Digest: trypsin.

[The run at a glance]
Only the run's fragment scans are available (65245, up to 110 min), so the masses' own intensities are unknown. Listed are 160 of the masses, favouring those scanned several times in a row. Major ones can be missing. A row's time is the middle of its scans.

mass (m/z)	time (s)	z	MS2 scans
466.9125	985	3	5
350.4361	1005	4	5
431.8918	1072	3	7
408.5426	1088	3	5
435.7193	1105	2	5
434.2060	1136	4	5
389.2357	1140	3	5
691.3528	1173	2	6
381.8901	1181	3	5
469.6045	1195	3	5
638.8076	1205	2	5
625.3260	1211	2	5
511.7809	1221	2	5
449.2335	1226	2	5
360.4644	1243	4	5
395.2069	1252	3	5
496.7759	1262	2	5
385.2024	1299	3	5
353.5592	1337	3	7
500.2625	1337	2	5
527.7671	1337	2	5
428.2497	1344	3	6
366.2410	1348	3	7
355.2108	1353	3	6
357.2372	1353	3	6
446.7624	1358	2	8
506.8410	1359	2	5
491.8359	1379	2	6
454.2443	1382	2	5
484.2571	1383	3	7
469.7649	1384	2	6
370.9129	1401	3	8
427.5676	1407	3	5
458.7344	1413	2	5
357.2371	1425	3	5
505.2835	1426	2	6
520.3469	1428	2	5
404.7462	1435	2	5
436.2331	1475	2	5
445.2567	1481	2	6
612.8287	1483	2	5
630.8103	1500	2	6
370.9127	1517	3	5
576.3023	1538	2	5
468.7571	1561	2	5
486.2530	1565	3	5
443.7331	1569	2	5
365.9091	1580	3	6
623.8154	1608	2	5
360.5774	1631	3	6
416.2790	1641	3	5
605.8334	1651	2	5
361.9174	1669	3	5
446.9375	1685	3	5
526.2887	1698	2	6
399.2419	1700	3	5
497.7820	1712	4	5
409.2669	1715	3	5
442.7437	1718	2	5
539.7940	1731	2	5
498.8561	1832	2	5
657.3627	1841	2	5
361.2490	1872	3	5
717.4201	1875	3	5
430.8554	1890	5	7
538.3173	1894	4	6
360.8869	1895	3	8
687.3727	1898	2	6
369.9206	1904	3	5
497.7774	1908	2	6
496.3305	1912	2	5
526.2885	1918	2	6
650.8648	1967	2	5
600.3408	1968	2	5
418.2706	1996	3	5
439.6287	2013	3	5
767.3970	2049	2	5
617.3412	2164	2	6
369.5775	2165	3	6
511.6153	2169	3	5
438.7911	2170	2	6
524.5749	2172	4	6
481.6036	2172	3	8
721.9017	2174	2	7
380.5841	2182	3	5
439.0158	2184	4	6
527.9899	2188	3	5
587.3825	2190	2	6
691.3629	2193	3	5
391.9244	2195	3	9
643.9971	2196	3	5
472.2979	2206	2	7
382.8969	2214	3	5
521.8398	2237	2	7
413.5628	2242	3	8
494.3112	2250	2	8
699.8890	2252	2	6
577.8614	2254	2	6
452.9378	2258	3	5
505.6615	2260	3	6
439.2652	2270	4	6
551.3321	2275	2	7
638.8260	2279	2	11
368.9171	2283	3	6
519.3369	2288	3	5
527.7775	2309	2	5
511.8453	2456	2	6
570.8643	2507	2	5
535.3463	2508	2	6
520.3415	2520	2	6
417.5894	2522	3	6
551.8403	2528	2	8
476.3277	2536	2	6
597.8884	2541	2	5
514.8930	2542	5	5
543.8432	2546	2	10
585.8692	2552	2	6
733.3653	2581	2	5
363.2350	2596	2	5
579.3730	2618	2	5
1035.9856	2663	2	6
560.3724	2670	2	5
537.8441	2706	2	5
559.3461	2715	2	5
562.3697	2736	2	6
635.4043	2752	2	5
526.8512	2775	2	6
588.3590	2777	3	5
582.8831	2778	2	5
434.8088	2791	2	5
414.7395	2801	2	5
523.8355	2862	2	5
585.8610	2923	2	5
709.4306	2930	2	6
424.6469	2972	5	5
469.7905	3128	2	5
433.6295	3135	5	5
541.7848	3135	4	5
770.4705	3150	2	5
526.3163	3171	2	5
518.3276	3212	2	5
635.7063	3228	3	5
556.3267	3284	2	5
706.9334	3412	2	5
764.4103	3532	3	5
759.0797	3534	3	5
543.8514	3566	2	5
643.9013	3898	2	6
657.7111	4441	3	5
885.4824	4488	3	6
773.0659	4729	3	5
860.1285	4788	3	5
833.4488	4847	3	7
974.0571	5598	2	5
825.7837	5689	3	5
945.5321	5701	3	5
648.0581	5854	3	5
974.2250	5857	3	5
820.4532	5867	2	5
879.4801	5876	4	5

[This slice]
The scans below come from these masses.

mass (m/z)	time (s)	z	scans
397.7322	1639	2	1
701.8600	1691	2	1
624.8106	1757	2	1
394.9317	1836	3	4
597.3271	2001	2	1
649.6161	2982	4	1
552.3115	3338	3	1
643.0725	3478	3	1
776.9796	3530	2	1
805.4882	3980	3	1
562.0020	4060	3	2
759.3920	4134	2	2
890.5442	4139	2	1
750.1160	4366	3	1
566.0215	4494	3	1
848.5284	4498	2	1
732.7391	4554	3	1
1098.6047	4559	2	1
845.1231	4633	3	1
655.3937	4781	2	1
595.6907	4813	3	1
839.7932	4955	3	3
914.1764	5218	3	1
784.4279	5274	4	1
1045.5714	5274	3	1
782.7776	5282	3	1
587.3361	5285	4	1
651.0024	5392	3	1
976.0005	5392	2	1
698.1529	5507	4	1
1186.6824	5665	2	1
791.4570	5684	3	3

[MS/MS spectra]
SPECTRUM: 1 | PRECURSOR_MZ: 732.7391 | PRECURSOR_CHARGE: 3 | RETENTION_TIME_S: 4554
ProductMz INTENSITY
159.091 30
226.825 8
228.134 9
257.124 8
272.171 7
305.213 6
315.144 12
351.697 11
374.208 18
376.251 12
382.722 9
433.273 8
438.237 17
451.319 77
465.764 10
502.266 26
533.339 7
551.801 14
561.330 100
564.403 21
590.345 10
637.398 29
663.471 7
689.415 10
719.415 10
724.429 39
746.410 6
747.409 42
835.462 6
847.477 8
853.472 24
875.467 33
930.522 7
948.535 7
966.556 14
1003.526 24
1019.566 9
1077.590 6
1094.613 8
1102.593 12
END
Peak labels: y1 +K(+304.21) at 451.319, y2 +W at 637.398, y3 +S at 724.429, y4 +E at 853.472, y5 +L at 966.556, y6 +Q at 1094.613, b1 +(+304.21)-A at 376.251, b2 +G at 433.273, b3 +Q at 561.330, b4 +W at 747.409, b5 +Q at 875.467, b6 +Q at 1003.526, b7 +V at 1102.593, y4-H2O at 835.462, y6-NH3 at 1077.590, a3 at 533.339, a4 at 719.415, a5 at 847.477, internal-QV at 228.134, internal-QQ at 257.124, internal-QW at 315.144, imm W at 159.091, intact tag at 305.213
Leading candidate: (+304.21)-AGQWQQVQLESWK(+304.21), near certain, 99%

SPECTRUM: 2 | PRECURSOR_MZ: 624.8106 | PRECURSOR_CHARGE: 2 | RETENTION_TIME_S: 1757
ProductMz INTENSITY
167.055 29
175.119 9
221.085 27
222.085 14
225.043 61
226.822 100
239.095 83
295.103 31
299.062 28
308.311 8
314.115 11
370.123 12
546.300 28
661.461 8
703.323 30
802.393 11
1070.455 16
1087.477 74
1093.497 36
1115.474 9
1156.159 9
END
Peak labels: nothing assigned
Leading candidate: unidentified

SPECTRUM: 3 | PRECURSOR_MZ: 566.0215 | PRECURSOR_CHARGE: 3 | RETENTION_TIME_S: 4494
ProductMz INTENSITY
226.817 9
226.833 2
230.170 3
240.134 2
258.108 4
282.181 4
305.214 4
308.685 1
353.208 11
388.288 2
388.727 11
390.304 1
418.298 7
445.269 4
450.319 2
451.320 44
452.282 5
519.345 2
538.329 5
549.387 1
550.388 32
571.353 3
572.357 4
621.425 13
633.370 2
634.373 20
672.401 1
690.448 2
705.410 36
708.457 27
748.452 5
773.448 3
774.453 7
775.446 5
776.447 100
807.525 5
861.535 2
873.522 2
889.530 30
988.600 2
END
Peak labels: y1 +K(+304.21) at 451.320, y2 +V at 550.388, y3 +A at 621.425, y4 +S at 708.457, y5 +V at 807.525, b1 +(+304.21)-I at 418.298, b2 +T at 519.345, b3 +D at 634.373, b4 +A at 705.410, b5 +A at 776.447, b6 +L at 889.530, b7 +V at 988.600, y4-H2O at 690.448, a1 at 390.304, a5 at 748.452, a6 at 861.535, internal-DAA at 258.108, intact tag at 305.214
Leading candidate: (+304.21)-ITDAALVSAVK(+304.21), near certain, 99%

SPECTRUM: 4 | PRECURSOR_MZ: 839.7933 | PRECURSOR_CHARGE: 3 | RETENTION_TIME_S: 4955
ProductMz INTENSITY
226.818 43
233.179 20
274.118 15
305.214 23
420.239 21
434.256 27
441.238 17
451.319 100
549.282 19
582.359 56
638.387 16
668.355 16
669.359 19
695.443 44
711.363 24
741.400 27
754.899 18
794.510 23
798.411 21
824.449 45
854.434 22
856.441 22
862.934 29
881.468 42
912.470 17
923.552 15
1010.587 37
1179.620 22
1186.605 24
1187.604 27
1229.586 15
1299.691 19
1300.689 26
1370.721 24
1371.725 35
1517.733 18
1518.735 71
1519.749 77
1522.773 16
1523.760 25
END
Peak labels: y1 +K(+304.21) at 451.319, y2 +M at 582.359, y3 +I at 695.443, y4 +V at 794.510, y5 +E at 923.552, y6 +S at 1010.587, b1 +(+304.21)-E at 434.256, b4 +YGG at 711.363, b5 +L at 824.449, b6 +G at 881.468, b9 +FSA at 1186.605, b10 +L at 1299.691, b11 +A at 1370.721, intact tag at 305.214, b9 isotope at 1187.604, b10 isotope at 1300.689, b11 isotope at 1371.725
Leading candidate: (+304.21)-EYGGLGFSALAHSEVIMK(+304.21), near certain, 99%

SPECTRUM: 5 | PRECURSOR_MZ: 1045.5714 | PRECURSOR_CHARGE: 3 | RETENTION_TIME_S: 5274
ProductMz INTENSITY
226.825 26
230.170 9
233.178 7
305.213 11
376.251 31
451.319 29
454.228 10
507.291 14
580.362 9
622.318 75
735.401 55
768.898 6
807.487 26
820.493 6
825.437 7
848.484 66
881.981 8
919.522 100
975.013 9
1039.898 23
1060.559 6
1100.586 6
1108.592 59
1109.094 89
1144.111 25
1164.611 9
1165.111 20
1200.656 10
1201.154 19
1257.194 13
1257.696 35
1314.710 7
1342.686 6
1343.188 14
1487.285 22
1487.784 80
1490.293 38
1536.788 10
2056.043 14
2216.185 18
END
Peak labels: y1 +K(+304.21) at 451.319, y2 +E at 580.362, y4 +NL at 807.487, y11 at 1536.788, y11^2+ at 768.898, y12^2+ +I at 825.437, y13^2+ +I at 881.981, y15^2+ +GE at 975.013, y18 +PGI at 2216.185, y18^2+ at 1108.592, y19^2+ +A at 1144.111, y20^2+ +L at 1200.656, y21^2+ +L at 1257.194, y22^2+ +D at 1314.710, b1 +(+304.21)-A at 376.251, b2 +M at 507.291, b3 +D at 622.318, b4 +L at 735.401, b5 +L at 848.484, b6 +A at 919.522, b20^2+ at 1164.611, b23^2+ +NLE at 1342.686, a5 at 820.493, precursor-NH3^3+ at 1039.898, internal-PGIGE at 454.228, intact tag at 305.213, y18^2+ isotope at 1109.094, b20^2+ isotope at 1165.111, y20^2+ isotope at 1201.154, y21^2+ isotope at 1257.696, b23^2+ isotope at 1343.188
Leading candidate: (+304.21)-AMDLLAPGIGEIIGGSQREDNLEK(+304.21), near certain, 99%

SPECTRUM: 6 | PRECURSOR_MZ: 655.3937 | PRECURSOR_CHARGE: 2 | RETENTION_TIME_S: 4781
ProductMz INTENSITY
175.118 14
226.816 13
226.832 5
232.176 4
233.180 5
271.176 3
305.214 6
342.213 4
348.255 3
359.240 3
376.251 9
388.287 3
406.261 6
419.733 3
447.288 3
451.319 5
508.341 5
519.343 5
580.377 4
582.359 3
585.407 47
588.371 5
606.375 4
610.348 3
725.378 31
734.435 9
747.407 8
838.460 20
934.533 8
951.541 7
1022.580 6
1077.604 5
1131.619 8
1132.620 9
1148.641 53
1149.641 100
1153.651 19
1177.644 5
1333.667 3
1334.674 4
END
Peak labels: y1 +R at 175.118, y3 +AL at 359.240, y5 +LL at 585.407, y8 +AYD at 934.533, b1 +(+304.21)-A at 376.251, b2 +A at 447.288, b3 +Y at 610.348, b4 +D at 725.378, b5 +L at 838.460, b6 +L at 951.541, b7 +A at 1022.580, y2-NH3 at 271.176, y3-NH3 at 342.213, a1 at 348.255, a3 at 582.359, intact tag at 305.214
Leading candidate: (+304.21)-AAYDLLALR, near certain, 99%

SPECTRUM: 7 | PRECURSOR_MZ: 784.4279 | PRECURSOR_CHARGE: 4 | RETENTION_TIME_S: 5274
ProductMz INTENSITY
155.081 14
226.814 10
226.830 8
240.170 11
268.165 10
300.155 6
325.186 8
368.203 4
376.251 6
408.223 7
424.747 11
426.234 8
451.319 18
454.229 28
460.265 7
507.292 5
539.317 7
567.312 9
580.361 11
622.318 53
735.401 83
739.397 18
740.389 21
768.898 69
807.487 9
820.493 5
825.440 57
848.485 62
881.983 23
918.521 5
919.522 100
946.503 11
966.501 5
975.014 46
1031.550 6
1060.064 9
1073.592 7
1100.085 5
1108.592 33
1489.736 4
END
The same neutral mass as scan 5, at another charge and at about the same time. Shared peaks include scan 5's y1, y2, y4, y11^2+, y12^2+, y13^2+, y15^2+ and y18^2+.
Peak labels: y1 +K(+304.21) at 451.319, y2 +E at 580.361, y4 +NL at 807.487, y10^2+ at 740.389, y11^2+ +G at 768.898, y12^2+ +I at 825.440, y13^2+ +I at 881.983, y14^2+ +E at 946.503, y15^2+ +G at 975.014, y16^2+ +I at 1031.550, y17^2+ +G at 1060.064, y18^2+ +P at 1108.592, y18^3+ at 739.397, b1 +(+304.21)-A at 376.251, b2 +M at 507.292, b3 +D at 622.318, b4 +L at 735.401, b5 +L at 848.485, b6 +A at 919.522, b8 +PG at 1073.592, y15-NH3^2+ at 966.501, y18-NH3^2+ at 1100.085, a5 at 820.493, internal-PG at 155.081, internal-PGI at 268.165, internal-IGE at 300.155, internal-PGIG at 325.186, internal-PGIGE at 454.229, internal-PGIGEI at 567.312
Leading candidate: (+304.21)-AMDLLAPGIGEIIGGSQREDNLEK(+304.21), near certain, 99%

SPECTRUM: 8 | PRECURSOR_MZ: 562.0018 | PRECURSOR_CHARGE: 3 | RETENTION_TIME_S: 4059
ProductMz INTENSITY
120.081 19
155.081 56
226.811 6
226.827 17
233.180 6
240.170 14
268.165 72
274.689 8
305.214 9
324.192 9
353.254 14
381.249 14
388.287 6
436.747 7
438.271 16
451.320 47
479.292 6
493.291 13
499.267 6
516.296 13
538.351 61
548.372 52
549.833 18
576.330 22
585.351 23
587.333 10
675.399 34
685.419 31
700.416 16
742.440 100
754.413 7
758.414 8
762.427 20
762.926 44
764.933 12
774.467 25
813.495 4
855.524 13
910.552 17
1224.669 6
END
Peak labels: y1 +K(+304.21) at 451.320, y2 +P at 548.372, y2^2+ at 274.689, b3 +(+304.21)-VGD at 576.330, b4 +V at 675.399, b5 +V at 774.467, imm F at 120.081, intact tag at 305.214
Leading candidate: (+304.21)-VGDVVFSQPK(+304.21), near certain, 98%

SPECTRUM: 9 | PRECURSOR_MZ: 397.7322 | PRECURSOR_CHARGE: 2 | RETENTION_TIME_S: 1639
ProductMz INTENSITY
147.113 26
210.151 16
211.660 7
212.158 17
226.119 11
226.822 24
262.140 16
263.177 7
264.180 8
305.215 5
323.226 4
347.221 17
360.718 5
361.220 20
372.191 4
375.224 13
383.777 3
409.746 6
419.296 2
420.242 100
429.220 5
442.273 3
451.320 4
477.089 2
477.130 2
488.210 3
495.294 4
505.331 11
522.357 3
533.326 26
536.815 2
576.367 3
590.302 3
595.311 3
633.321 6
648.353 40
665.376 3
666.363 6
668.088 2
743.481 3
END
Peak labels: nothing assigned
Leading candidate: unknown

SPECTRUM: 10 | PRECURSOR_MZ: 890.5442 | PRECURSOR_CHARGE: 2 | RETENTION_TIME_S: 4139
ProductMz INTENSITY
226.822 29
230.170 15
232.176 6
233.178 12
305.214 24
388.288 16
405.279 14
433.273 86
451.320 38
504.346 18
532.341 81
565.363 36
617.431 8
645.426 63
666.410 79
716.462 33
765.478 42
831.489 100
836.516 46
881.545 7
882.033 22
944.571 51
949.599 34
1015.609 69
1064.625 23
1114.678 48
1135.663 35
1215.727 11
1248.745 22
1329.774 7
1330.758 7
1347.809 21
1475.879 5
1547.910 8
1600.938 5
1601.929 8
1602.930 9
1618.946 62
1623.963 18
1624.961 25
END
Peak labels: y1 +K(+304.21) at 451.320, y2 +N at 565.363, y3 +T at 666.410, y4 +V at 765.478, y5 +A at 836.516, y6 +I at 949.599, y7 +D at 1064.625, y8 +A at 1135.663, y9 +I at 1248.745, y10 +V at 1347.809, b1 +(+304.21)-Q at 433.273, b2 +V at 532.341, b3 +I at 645.426, b4 +A at 716.462, b5 +D at 831.489, b6 +I at 944.571, b7 +A at 1015.609, b8 +V at 1114.678, b9 +T at 1215.727, b10 +N at 1329.774, a1 at 405.279, a2 at 504.346, a3 at 617.431, precursor-H2O^2+ at 881.545, precursor-NH3^2+ at 882.033, intact tag at 305.214
Leading candidate: (+304.21)-QVIADIAVTNK(+304.21), near certain, 99%

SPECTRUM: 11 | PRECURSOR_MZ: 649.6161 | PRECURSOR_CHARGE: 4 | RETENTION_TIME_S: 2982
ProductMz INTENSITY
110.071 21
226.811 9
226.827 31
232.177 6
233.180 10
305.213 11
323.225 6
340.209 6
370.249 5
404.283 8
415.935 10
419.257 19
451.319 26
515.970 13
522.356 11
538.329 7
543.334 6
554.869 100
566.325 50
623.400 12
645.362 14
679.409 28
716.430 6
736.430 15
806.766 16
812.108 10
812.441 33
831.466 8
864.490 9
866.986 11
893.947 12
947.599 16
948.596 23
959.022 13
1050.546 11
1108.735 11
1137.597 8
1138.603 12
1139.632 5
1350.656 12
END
Peak labels: y1 +K(+304.21) at 451.319, y4 +PQK(+304.21) at 1108.735, y4^2+ at 554.869, y4^3+ at 370.249, y5^2+ +H at 623.400, y5^3+ at 415.935, y7^2+ +AD at 716.430, y8^3+ +N at 515.970, y12^2+ at 959.022, b1 +(+304.21)-N at 419.257, b2 +F at 566.325, b3 +I at 679.409, b4 +G at 736.430, b5 +Q at 864.490, b7 +AD at 1050.546, b10 +NAD at 1350.656, a2 at 538.329, precursor-NH3^4+ at 645.362, imm H at 110.071, intact tag at 305.213
Leading candidate: (+304.21)-NFIGQADNADHPQK(+304.21)K(+304.21), near certain, 99%

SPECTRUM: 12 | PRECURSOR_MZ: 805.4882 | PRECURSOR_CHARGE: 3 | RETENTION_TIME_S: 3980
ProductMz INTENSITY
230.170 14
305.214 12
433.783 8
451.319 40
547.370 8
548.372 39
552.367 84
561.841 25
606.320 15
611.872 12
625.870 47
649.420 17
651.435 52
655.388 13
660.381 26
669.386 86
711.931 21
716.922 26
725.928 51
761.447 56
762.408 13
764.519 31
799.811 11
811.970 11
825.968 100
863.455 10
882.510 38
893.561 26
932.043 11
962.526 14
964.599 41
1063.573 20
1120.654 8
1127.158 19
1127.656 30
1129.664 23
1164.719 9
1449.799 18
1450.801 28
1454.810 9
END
Peak labels: y1 +K(+304.21) at 451.319, y2 +T at 552.367, y3 +V at 651.435, y4 +L at 764.519, y5 +E at 893.561, y6 +A at 964.599, y8 +SI at 1164.719, b2^2+ +(+304.21)-K(+304.21)E at 433.783, b5^2+ +AGQ at 561.841, b6^2+ +Q at 625.870, b7^2+ +S at 669.386, b8^2+ +I at 725.928, b9^2+ +A at 761.447, b10^2+ +E at 825.968, b11^2+ +L at 882.510, b12^2+ +V at 932.043, b7-H2O^2+ at 660.381, b8-H2O^2+ at 716.922, precursor-NH3^3+ at 799.811, intact tag at 305.214
Leading candidate: (+304.21)-K(+304.21)EAGQQSIAELVTK(+304.21), near certain, 99%

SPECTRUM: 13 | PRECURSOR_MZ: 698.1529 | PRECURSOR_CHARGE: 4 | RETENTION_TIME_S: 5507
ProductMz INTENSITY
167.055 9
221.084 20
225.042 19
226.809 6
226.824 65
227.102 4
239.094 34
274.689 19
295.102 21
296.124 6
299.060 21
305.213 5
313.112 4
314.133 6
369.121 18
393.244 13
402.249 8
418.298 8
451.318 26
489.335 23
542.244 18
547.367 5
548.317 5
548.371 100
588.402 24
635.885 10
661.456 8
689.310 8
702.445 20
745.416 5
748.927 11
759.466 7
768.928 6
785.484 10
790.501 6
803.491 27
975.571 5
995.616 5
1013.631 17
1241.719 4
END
Peak labels: y1 +K(+304.21) at 451.318, y2 +P at 548.371, y2^2+ at 274.689, y3 +L at 661.456, y4 +E at 790.501, y6 +NA at 975.571, b1 +(+304.21)-L at 418.298, b2 +A at 489.335, b3 +V at 588.402, b4 +N at 702.445, b5 +T at 803.491, b7 +PI at 1013.631, b5-H2O at 785.484, b7-H2O at 995.616, internal-PE at 227.102, internal-PES-H2O at 296.124, internal-PES at 314.133, internal-PESLD at 542.244, internal-PESLDF at 689.310, intact tag at 305.213
Leading candidate: (+304.21)-LAVNTPIPESLDFLNAELPK(+304.21), near certain, 99%

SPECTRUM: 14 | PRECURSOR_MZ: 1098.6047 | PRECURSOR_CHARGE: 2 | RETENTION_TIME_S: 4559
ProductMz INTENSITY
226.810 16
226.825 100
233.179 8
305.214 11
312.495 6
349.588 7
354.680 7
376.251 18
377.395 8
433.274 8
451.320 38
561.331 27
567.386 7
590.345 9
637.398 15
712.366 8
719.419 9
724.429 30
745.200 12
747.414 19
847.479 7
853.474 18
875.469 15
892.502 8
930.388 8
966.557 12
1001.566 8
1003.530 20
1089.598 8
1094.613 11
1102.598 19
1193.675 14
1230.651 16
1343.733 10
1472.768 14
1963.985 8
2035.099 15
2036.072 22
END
Same neutral mass as scan 1, in a different charge state and at about the same time. Recurring here: scan 1's b6, b7, y1, y2, y3, y4, y5 and y6.
Peak labels: y1 +K(+304.21) at 451.320, y2 +W at 637.398, y3 +S at 724.429, y4 +E at 853.474, y5 +L at 966.557, y6 +Q at 1094.613, y7 +V at 1193.675, b1 +(+304.21)-A at 376.251, b2 +G at 433.274, b3 +Q at 561.331, b4 +W at 747.414, b5 +Q at 875.469, b6 +Q at 1003.530, b7 +V at 1102.598, b8 +Q at 1230.651, b9 +L at 1343.733, b10 +E at 1472.768, a4 at 719.419, a5 at 847.479, precursor-H2O^2+ at 1089.598, intact tag at 305.214
Leading candidate: (+304.21)-AGQWQQVQLESWK(+304.21), near certain, 99%

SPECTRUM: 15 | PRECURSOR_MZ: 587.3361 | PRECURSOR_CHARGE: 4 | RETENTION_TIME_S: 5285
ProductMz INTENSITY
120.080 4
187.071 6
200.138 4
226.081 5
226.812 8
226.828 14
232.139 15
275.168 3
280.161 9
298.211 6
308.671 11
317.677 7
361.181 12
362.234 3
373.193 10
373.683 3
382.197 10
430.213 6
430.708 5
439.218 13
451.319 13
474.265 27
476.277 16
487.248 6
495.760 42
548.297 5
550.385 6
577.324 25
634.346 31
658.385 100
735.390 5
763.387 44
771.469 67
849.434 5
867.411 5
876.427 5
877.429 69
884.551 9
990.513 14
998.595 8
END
Peak labels: y1 +K(+304.21) at 451.319, y2 +V at 550.385, b3 +(+304.21)-AGD at 548.297, b6-H2O at 867.411, imm F at 120.080
Leading candidate: (+304.21)-AGDYSSFVVADIPGLVK(+304.21), toss-up, 60%

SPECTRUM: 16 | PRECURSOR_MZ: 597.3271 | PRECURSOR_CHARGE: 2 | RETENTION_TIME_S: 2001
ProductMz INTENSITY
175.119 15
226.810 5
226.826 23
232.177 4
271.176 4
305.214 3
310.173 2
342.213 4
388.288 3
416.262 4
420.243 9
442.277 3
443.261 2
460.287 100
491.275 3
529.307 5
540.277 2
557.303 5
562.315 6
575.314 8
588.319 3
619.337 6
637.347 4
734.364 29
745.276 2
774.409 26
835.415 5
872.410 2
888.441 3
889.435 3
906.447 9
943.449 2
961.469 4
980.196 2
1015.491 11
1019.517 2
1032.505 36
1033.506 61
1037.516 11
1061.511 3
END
Peak labels: y1 +R at 175.119, y4 +TAL at 460.287, y5 +N(+0.98) at 575.314, y8 +AAG at 774.409, b1 +(+304.21)-D at 420.243, b2 +A at 491.275, b3 +A at 562.315, b4 +G at 619.337, b5 +N(+0.98) at 734.364, b6 +T at 835.415, b7 +A at 906.447, y2-NH3 at 271.176, y3-NH3 at 342.213, y4-H2O at 442.277, y4-NH3 at 443.261, y5-H2O at 557.303, b7-H2O at 888.441, precursor-H2O^2+ at 588.319, intact tag at 305.214
Leading candidate: (+304.21)-DAAGN(+0.98)TALR, near certain, 99%

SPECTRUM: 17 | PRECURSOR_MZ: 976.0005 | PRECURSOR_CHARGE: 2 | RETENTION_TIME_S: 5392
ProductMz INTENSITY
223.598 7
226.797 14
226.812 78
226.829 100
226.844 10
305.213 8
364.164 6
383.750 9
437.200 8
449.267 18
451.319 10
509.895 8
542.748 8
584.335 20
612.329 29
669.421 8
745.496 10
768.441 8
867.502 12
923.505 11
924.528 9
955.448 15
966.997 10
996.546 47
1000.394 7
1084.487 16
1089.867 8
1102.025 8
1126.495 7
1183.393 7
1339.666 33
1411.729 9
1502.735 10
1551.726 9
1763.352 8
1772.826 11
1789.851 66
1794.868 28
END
Peak labels: y6 at 768.441, y7 +V at 867.502, y8 +E at 996.546, y11 +PMD at 1339.666, y12 +Y at 1502.735, b2 +(+304.21)-GS at 449.267, b3 +Y at 612.329, b6 +PMD at 955.448, b7 +E at 1084.487, a3 at 584.335, precursor-H2O^2+ at 966.997, intact tag at 305.213
Leading candidate: (+304.21)-GSYPMDEVYFILGR, very likely, 90%

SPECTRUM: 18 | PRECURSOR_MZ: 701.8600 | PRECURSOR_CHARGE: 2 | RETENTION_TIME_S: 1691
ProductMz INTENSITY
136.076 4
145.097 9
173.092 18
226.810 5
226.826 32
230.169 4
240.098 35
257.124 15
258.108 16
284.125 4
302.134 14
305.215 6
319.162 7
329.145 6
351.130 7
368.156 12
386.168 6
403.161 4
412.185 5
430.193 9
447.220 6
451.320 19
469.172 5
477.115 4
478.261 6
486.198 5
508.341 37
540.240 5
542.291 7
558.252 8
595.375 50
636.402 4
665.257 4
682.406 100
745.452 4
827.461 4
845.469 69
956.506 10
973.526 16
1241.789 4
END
Peak labels: y1 +K(+304.21) at 451.320, y2 +G at 508.341, y3 +S at 595.375, y4 +S at 682.406, y5 +Y at 845.469, y6 +Q at 973.526, b2 +TA at 173.092, b3 +E at 302.134, b4 +Q at 430.193, b5 +Q at 558.252, y5-H2O at 827.461, y6-NH3 at 956.506, y6-H2O^2+ at 478.261, y7-H2O^2+ at 542.291, b3-H2O at 284.125, b4-H2O at 412.185, b5-H2O at 540.240, a2 at 145.097, internal-EQ-H2O at 240.098, internal-QQ at 257.124, internal-EQ at 258.108, internal-AEQ at 329.145, internal-EQQ-H2O at 368.156, internal-EQQ at 386.168, imm Y at 136.076, intact tag at 305.215
Leading candidate: TAEQQYSSGK(+304.21), near certain, 99%

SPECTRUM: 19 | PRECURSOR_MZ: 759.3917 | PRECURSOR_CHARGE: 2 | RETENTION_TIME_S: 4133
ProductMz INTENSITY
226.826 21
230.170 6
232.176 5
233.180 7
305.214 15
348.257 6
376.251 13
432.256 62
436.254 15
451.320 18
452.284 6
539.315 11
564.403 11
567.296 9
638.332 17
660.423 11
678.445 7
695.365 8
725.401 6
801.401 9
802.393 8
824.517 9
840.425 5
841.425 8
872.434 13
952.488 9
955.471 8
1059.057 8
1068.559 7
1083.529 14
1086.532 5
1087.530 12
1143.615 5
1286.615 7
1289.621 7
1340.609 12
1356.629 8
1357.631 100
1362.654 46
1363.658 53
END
Peak labels: y4 at 432.256, b1 +(+304.21)-M at 436.254, b2 +M at 567.296, b3 +A at 638.332, b4 +Y at 801.401, b5 +A at 872.434, b7 +VD at 1086.532, intact tag at 305.214
Leading candidate: (+304.21)-MMAYAVDTVGR, near certain, 99%

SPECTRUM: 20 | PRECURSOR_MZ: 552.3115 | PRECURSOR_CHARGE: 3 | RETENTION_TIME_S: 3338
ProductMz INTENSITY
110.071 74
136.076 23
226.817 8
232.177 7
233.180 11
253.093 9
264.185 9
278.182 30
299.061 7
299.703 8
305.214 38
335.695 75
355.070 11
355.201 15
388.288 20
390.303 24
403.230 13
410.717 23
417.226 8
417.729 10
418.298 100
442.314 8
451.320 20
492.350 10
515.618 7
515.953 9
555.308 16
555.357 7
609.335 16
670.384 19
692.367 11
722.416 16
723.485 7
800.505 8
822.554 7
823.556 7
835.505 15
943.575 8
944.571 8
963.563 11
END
Peak labels: y5 at 609.335, y6 +L at 722.416, y7 +L at 835.505, y8 +Q at 963.563, b2 +(+304.21)-YS at 555.308, b3 +H at 692.367, b4^2+ +Q at 410.717, imm H at 110.071, imm Y at 136.076, intact tag at 305.214
Leading candidate: (+304.21)-YSHQLLYATVR, near certain, 98%

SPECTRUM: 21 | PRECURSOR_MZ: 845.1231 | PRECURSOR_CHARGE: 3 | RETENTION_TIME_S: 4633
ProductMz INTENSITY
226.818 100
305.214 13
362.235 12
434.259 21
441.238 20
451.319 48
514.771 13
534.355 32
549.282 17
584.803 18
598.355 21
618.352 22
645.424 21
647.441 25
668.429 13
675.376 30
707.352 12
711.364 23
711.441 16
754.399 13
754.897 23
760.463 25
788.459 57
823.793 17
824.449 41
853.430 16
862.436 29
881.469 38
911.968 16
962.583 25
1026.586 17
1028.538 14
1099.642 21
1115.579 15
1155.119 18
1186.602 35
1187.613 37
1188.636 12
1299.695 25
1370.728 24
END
Against scan 4, the neutral mass is about 15.99 Da heavier. The peaks in common include that scan's b1, b4, b5, b6, b9, b10, b11 and y1. Moved by the same mass: that scan's y2 to 598.355, y3 to 711.441, y6 to 1026.586.
Peak labels: y1 +K(+304.21) at 451.319, y2 +M(+15.99) at 598.355, y3 +I at 711.441, y6 +SEV at 1026.586, b1 +(+304.21)-E at 434.259, b4 +YGG at 711.364, b5 +L at 824.449, b6 +G at 881.469, b7 +F at 1028.538, b8 +S at 1115.579, b9 +A at 1186.602, b10 +L at 1299.695, b11 +A at 1370.728, b12^2+ +H at 754.399, b14^2+ +SE at 862.436, b15^2+ +V at 911.968, y2-CH4SO at 534.355, y3-CH4SO at 647.441, y6-CH4SO at 962.583, y7-CH4SO at 1099.642, b14-H2O^2+ at 853.430, precursor-CH4SO^3+ at 823.793, intact tag at 305.214, b12^2+ isotope at 754.897, b9 isotope at 1187.613
Leading candidate: (+304.21)-EYGGLGFSALAHSEVIM(+15.99)K(+304.21), near certain, 99%

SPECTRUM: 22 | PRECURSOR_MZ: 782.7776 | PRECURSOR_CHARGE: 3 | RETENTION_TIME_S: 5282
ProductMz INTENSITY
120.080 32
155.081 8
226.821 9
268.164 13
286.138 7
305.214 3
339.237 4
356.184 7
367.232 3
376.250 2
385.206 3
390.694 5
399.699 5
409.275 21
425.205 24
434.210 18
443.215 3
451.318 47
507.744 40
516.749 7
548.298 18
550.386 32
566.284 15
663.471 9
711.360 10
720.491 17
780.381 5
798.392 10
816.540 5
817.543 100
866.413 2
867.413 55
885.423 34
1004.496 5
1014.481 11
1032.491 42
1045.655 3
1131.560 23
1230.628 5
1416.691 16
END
Peak labels: y1 +K(+304.21) at 451.318, y2 +V at 550.386, y3 +L at 663.471, y4 +G at 720.491, y5 +P at 817.543, y5^2+ at 409.275, y7 +DI at 1045.655, b1 +(+304.21)-A at 376.250, b3 +GD at 548.298, b4 +Y at 711.360, b5 +S at 798.392, b6 +S at 885.423, b7 +F at 1032.491, b8 +V at 1131.560, b9 +V at 1230.628, b11 +AD at 1416.691, b5-H2O at 780.381, b6-H2O at 867.413, b7-H2O at 1014.481, a7 at 1004.496, internal-PG at 155.081, internal-IPG at 268.164, internal-VAD at 286.138, internal-PGLV at 367.232, internal-VVAD at 385.206, imm F at 120.080, intact tag at 305.214
Leading candidate: (+304.21)-AGDYSSFVVADIPGLVK(+304.21), near certain, 99%

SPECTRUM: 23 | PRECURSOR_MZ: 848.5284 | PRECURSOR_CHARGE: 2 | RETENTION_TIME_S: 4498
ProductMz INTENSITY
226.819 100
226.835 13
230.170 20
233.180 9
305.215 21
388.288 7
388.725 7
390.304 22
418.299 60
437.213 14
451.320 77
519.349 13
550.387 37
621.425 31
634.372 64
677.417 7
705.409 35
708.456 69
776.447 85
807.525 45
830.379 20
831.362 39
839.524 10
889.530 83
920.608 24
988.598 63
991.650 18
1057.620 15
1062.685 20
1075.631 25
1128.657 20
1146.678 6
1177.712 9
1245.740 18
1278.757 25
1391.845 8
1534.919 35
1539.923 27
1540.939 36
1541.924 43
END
The same neutral mass as scan 3, in a different charge state and at about the same time. Recurring here: that scan's b5, b6, b7, y1, y2, y3, y4 and y5.
Peak labels: y1 +K(+304.21) at 451.320, y2 +V at 550.387, y3 +A at 621.425, y4 +S at 708.456, y5 +V at 807.525, y6 +L at 920.608, y7 +A at 991.650, y8 +A at 1062.685, y9 +D at 1177.712, y10 +T at 1278.757, b1 +(+304.21)-I at 418.299, b2 +T at 519.349, b3 +D at 634.372, b4 +A at 705.409, b5 +A at 776.447, b6 +L at 889.530, b7 +V at 988.598, b8 +S at 1075.631, b9 +A at 1146.678, b10 +V at 1245.740, b8-H2O at 1057.620, b9-H2O at 1128.657, a1 at 390.304, a4 at 677.417, precursor-H2O^2+ at 839.524, intact tag at 305.215
Leading candidate: (+304.21)-ITDAALVSAVK(+304.21), near certain, 99%

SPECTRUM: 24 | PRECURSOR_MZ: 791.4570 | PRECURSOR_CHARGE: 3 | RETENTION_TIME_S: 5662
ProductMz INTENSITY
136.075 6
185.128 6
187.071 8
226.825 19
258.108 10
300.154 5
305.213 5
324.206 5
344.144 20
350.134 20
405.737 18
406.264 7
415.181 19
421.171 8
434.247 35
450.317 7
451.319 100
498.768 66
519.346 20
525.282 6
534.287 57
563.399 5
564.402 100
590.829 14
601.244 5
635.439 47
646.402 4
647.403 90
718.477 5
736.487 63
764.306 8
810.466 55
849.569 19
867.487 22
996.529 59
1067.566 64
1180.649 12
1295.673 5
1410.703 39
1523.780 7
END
Peak labels: y1 +K(+304.21) at 451.319, y2 +I at 564.402, y3 +A at 635.439, y4 +T at 736.487, y5 +L at 849.569, b1 +(+304.21)-T at 406.264, b2 +L at 519.346, b3 +Q at 647.403, b4 +Y at 810.466, b5 +G at 867.487, b6 +E at 996.529, b7 +A at 1067.566, b8 +L at 1180.649, b9 +D at 1295.673, b10 +D at 1410.703, b11 +L at 1523.780, y4-H2O at 718.477, internal-AL at 185.128, internal-GE at 187.071, internal-GEA at 258.108, internal-ALD at 300.154, internal-LDD at 344.144, internal-YGE at 350.134, internal-ALDD at 415.181, internal-YGEA at 421.171, imm Y at 136.075, intact tag at 305.213
Leading candidate: (+304.21)-TLQYGEALDDLLTAIK(+304.21), near certain, 99%

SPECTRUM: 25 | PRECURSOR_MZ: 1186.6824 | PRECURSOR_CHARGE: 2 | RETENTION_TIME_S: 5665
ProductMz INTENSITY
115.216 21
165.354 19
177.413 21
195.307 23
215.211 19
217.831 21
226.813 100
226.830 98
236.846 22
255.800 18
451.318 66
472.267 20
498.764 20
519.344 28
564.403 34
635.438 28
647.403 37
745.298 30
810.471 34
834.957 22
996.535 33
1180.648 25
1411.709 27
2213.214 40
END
The same neutral mass as scan 24, at another charge and at about the same time. Shared peaks include that scan's b2, b3, b4, b6, b8, y1, y2 and y3.
Peak labels: y1 +K(+304.21) at 451.318, y2 +I at 564.403, y3 +A at 635.438, b2 +(+304.21)-TL at 519.344, b3 +Q at 647.403, b4 +Y at 810.471, b6 +GE at 996.535, b8 +AL at 1180.648
Leading candidate: (+304.21)-TLQYGEALDDLLTAIK(+304.21), near certain, 99%

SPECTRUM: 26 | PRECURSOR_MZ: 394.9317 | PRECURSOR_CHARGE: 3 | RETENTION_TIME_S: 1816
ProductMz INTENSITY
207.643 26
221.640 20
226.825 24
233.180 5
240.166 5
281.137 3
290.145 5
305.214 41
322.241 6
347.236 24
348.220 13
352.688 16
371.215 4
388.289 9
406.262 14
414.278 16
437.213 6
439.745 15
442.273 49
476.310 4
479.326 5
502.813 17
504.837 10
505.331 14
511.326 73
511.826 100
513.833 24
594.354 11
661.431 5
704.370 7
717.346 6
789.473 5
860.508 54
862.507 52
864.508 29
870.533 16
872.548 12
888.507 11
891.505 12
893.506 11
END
Peak labels: nothing assigned
Leading candidate: unassigned

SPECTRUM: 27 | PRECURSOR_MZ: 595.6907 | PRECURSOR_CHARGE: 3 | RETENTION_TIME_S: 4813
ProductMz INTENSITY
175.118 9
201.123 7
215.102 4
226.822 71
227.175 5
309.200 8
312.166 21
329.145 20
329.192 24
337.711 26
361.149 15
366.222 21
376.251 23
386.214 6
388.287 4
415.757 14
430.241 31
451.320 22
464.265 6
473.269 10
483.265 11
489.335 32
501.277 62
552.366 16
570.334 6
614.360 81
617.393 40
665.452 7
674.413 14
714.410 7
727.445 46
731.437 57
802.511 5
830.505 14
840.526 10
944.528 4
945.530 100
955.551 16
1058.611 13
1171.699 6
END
Peak labels: y1 +R at 175.118, y3 +PG at 329.192, y4 +T at 430.241, y5 +A at 501.277, y6 +I at 614.360, y7 +L at 727.445, y8 +I at 840.526, y9 +D at 955.551, b1 +(+304.21)-A at 376.251, b2 +L at 489.335, b3 +Q at 617.393, b4 +G at 674.413, b5 +G at 731.437, b6 +V at 830.505, b7 +D at 945.530, b8 +I at 1058.611, b9 +L at 1171.699, y3-NH3 at 312.166, y5-H2O at 483.265, b5-NH3 at 714.410, a6 at 802.511, internal-VD at 215.102, internal-IL at 227.175, internal-GGVD at 329.145
Leading candidate: (+304.21)-ALQGGVDILIATPGR, near certain, 99%

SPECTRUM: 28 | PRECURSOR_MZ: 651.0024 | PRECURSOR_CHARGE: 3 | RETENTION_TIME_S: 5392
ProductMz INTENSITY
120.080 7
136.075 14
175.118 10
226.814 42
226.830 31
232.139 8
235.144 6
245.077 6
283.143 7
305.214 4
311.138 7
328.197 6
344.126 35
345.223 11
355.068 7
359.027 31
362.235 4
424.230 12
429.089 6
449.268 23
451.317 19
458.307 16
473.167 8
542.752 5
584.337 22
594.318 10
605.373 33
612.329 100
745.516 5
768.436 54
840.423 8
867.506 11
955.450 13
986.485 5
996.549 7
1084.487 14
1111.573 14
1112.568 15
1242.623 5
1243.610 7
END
Same neutral mass as scan 17, at another charge and at about the same time. Recurring here: scan 17's b2, b3, b6, b7, y6, y7 and y8.
Peak labels: y1 +R at 175.118, y2 +G at 232.139, y3 +L at 345.223, y4 +I at 458.307, y5 +F at 605.373, y6 +Y at 768.436, y7 +V at 867.506, y8 +E at 996.549, y9 +D at 1111.573, y10 +M at 1242.623, b1 +(+304.21)-G at 362.235, b2 +S at 449.268, b3 +Y at 612.329, b5 +PM at 840.423, b6 +D at 955.450, b7 +E at 1084.487, y3-NH3 at 328.197, b3-H2O at 594.318, a3 at 584.337, internal-DE at 245.077, internal-YF-CO at 283.143, internal-YF at 311.138, internal-PMD at 344.126, internal-PMDE at 473.167, imm F at 120.080, imm Y at 136.075, intact tag at 305.214, y9 isotope at 1112.568
Leading candidate: (+304.21)-GSYPMDEVYFILGR, near certain, 99%

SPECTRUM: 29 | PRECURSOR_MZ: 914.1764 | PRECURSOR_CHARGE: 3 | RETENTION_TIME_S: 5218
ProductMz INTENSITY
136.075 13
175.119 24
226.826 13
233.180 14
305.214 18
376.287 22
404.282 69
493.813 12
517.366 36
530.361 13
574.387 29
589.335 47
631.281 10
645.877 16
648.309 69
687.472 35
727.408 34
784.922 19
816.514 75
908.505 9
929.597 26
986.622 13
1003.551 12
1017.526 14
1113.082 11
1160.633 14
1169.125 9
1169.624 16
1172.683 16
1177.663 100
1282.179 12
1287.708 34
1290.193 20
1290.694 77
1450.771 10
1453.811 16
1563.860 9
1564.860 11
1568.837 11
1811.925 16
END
Peak labels: y1 +R at 175.119, y5 at 648.309, y7 +PK(+304.21) at 1177.663, y7^2+ at 589.335, y8^2+ +L at 645.877, y9 +Y at 1453.811, y9^2+ at 727.408, y10 +D at 1568.837, y10^2+ at 784.922, y13 +GAD at 1811.925, y18^2+ at 1169.125, b1 +(+304.21)-V at 404.282, b2 +L at 517.366, b3 +G at 574.387, b4 +L at 687.472, b5 +E at 816.514, b6 +L at 929.597, b7 +G at 986.622, b9 +AD at 1172.683, b10 +D at 1287.708, b11 +Y at 1450.771, b12 +L at 1563.860, y5-NH3 at 631.281, y7-NH3 at 1160.633, a1 at 376.287, precursor-NH3^3+ at 908.505, internal-PK(+304.21) at 530.361, internal-PK(+304.21)PFND at 1003.551, imm Y at 136.075, intact tag at 305.214, y18^2+ isotope at 1169.624, b12 isotope at 1564.860
Leading candidate: (+304.21)-VLGLELGADDYLPK(+304.21)PFNDR, near certain, 99%

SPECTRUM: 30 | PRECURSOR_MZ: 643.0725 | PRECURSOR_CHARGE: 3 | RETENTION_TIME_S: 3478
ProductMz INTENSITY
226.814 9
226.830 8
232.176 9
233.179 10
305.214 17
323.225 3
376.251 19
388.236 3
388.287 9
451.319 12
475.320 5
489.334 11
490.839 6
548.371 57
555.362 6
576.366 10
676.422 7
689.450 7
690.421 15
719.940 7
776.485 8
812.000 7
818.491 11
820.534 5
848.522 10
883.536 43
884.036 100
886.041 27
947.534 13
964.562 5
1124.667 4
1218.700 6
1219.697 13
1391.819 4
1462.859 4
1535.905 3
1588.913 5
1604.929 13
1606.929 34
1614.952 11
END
Peak labels: y1 +K(+304.21) at 451.319, y2 +P at 548.371, y3^2+ +K(+304.21) at 490.839, y4^2+ +E at 555.362, y6^2+ +LE at 676.422, y7^2+ +S at 719.940, y8^2+ +I at 776.485, b1 +(+304.21)-A at 376.251, b2 +I at 489.334, b3 +S at 576.366, b4 +L at 689.450, b5 +E at 818.491, b6 +E at 947.534, b7^2+ +K(+304.21) at 690.421, intact tag at 305.214
Leading candidate: (+304.21)-AISLEEK(+304.21)PK(+304.21), near certain, 99%

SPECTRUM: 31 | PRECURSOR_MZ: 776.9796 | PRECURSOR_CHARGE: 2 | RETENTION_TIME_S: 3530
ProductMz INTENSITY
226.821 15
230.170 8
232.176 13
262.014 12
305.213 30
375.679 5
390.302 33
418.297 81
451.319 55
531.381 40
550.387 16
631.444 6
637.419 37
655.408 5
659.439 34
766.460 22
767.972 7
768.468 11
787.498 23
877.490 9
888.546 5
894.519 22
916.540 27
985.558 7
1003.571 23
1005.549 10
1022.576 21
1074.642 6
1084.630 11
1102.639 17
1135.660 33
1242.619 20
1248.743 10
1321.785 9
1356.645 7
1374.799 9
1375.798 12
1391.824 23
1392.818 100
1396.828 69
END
Peak labels: y1 +K(+304.21) at 451.319, y2 +V at 550.387, y3 +S at 637.419, y4 +E at 766.460, y5 +Q at 894.519, y6 +Q at 1022.576, y7 +L at 1135.660, b1 +(+304.21)-I at 418.297, b2 +L at 531.381, b3 +Q at 659.439, b4 +Q at 787.498, b5 +E at 916.540, b6 +S at 1003.571, b7 +V at 1102.639, y5-NH3 at 877.490, y6-NH3 at 1005.549, b6-H2O at 985.558, b7-H2O at 1084.630, a1 at 390.302, a3 at 631.444, a5 at 888.546, a7 at 1074.642, precursor-H2O^2+ at 767.972, precursor-NH3^2+ at 768.468, intact tag at 305.213
Leading candidate: (+304.21)-ILQQESVK(+304.21), near certain, 99%

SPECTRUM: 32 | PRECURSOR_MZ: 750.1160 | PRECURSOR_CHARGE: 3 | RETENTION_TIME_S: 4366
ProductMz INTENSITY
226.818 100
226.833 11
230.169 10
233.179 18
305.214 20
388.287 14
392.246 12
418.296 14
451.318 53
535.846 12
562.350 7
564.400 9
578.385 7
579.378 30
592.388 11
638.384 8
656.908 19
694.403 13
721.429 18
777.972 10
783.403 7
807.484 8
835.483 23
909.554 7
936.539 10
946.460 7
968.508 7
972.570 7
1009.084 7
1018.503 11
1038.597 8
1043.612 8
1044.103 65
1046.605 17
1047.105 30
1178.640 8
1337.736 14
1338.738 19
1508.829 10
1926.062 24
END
Peak labels: y1 +K(+304.21) at 451.318, y2 +Q at 579.378, y3 +D at 694.403, y4 +I at 807.484, y5 +E at 936.539, y7 +LE at 1178.640, b1 +(+304.21)-S at 392.246, b3 +VF at 638.384, b4^2+ +K(+304.21) at 535.846, b5^2+ +L at 592.388, b6^2+ +E at 656.908, b7^2+ +E at 721.429, b8^2+ +I at 777.972, b9^2+ +D at 835.483, y2-NH3 at 562.350, intact tag at 305.214
Leading candidate: (+304.21)-SVFK(+304.21)LEEIDQK(+304.21), near certain, 99%

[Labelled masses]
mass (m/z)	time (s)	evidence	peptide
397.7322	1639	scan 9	unknown
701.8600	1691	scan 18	TAEQQYSSGK(+304.21)
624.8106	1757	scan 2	unknown
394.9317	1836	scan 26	unknown
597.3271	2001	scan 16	(+304.21)-DAAGN(+0.98)TALR
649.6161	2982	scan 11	(+304.21)-NFIGQADNADHPQK(+304.21)K(+304.21)
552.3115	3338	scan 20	(+304.21)-YSHQLLYATVR
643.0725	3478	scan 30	(+304.21)-AISLEEK(+304.21)PK(+304.21)
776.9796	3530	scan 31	(+304.21)-ILQQESVK(+304.21)
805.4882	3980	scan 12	(+304.21)-K(+304.21)EAGQQSIAELVTK(+304.21)
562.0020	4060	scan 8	(+304.21)-VGDVVFSQPK(+304.21)
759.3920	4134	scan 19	(+304.21)-MMAYAVDTVGR
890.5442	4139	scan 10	(+304.21)-QVIADIAVTNK(+304.21)
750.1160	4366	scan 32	(+304.21)-SVFK(+304.21)LEEIDQK(+304.21)
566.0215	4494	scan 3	(+304.21)-ITDAALVSAVK(+304.21)
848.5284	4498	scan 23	(+304.21)-ITDAALVSAVK(+304.21)
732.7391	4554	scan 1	(+304.21)-AGQWQQVQLESWK(+304.21)
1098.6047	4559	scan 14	(+304.21)-AGQWQQVQLESWK(+304.21)
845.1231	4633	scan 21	(+304.21)-EYGGLGFSALAHSEVIM(+15.99)K(+304.21)
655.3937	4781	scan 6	(+304.21)-AAYDLLALR
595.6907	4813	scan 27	(+304.21)-ALQGGVDILIATPGR
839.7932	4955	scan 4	(+304.21)-EYGGLGFSALAHSEVIMK(+304.21)
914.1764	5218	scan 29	(+304.21)-VLGLELGADDYLPK(+304.21)PFNDR
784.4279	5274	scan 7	(+304.21)-AMDLLAPGIGEIIGGSQREDNLEK(+304.21)
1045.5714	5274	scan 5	(+304.21)-AMDLLAPGIGEIIGGSQREDNLEK(+304.21)
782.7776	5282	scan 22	(+304.21)-AGDYSSFVVADIPGLVK(+304.21)
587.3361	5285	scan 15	(+304.21)-AGDYSSFVVADIPGLVK(+304.21) (uncertain)
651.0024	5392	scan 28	(+304.21)-GSYPMDEVYFILGR
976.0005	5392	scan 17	(+304.21)-GSYPMDEVYFILGR
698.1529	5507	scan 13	(+304.21)-LAVNTPIPESLDFLNAELPK(+304.21)
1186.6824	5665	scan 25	(+304.21)-TLQYGEALDDLLTAIK(+304.21)
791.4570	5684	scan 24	(+304.21)-TLQYGEALDDLLTAIK(+304.21)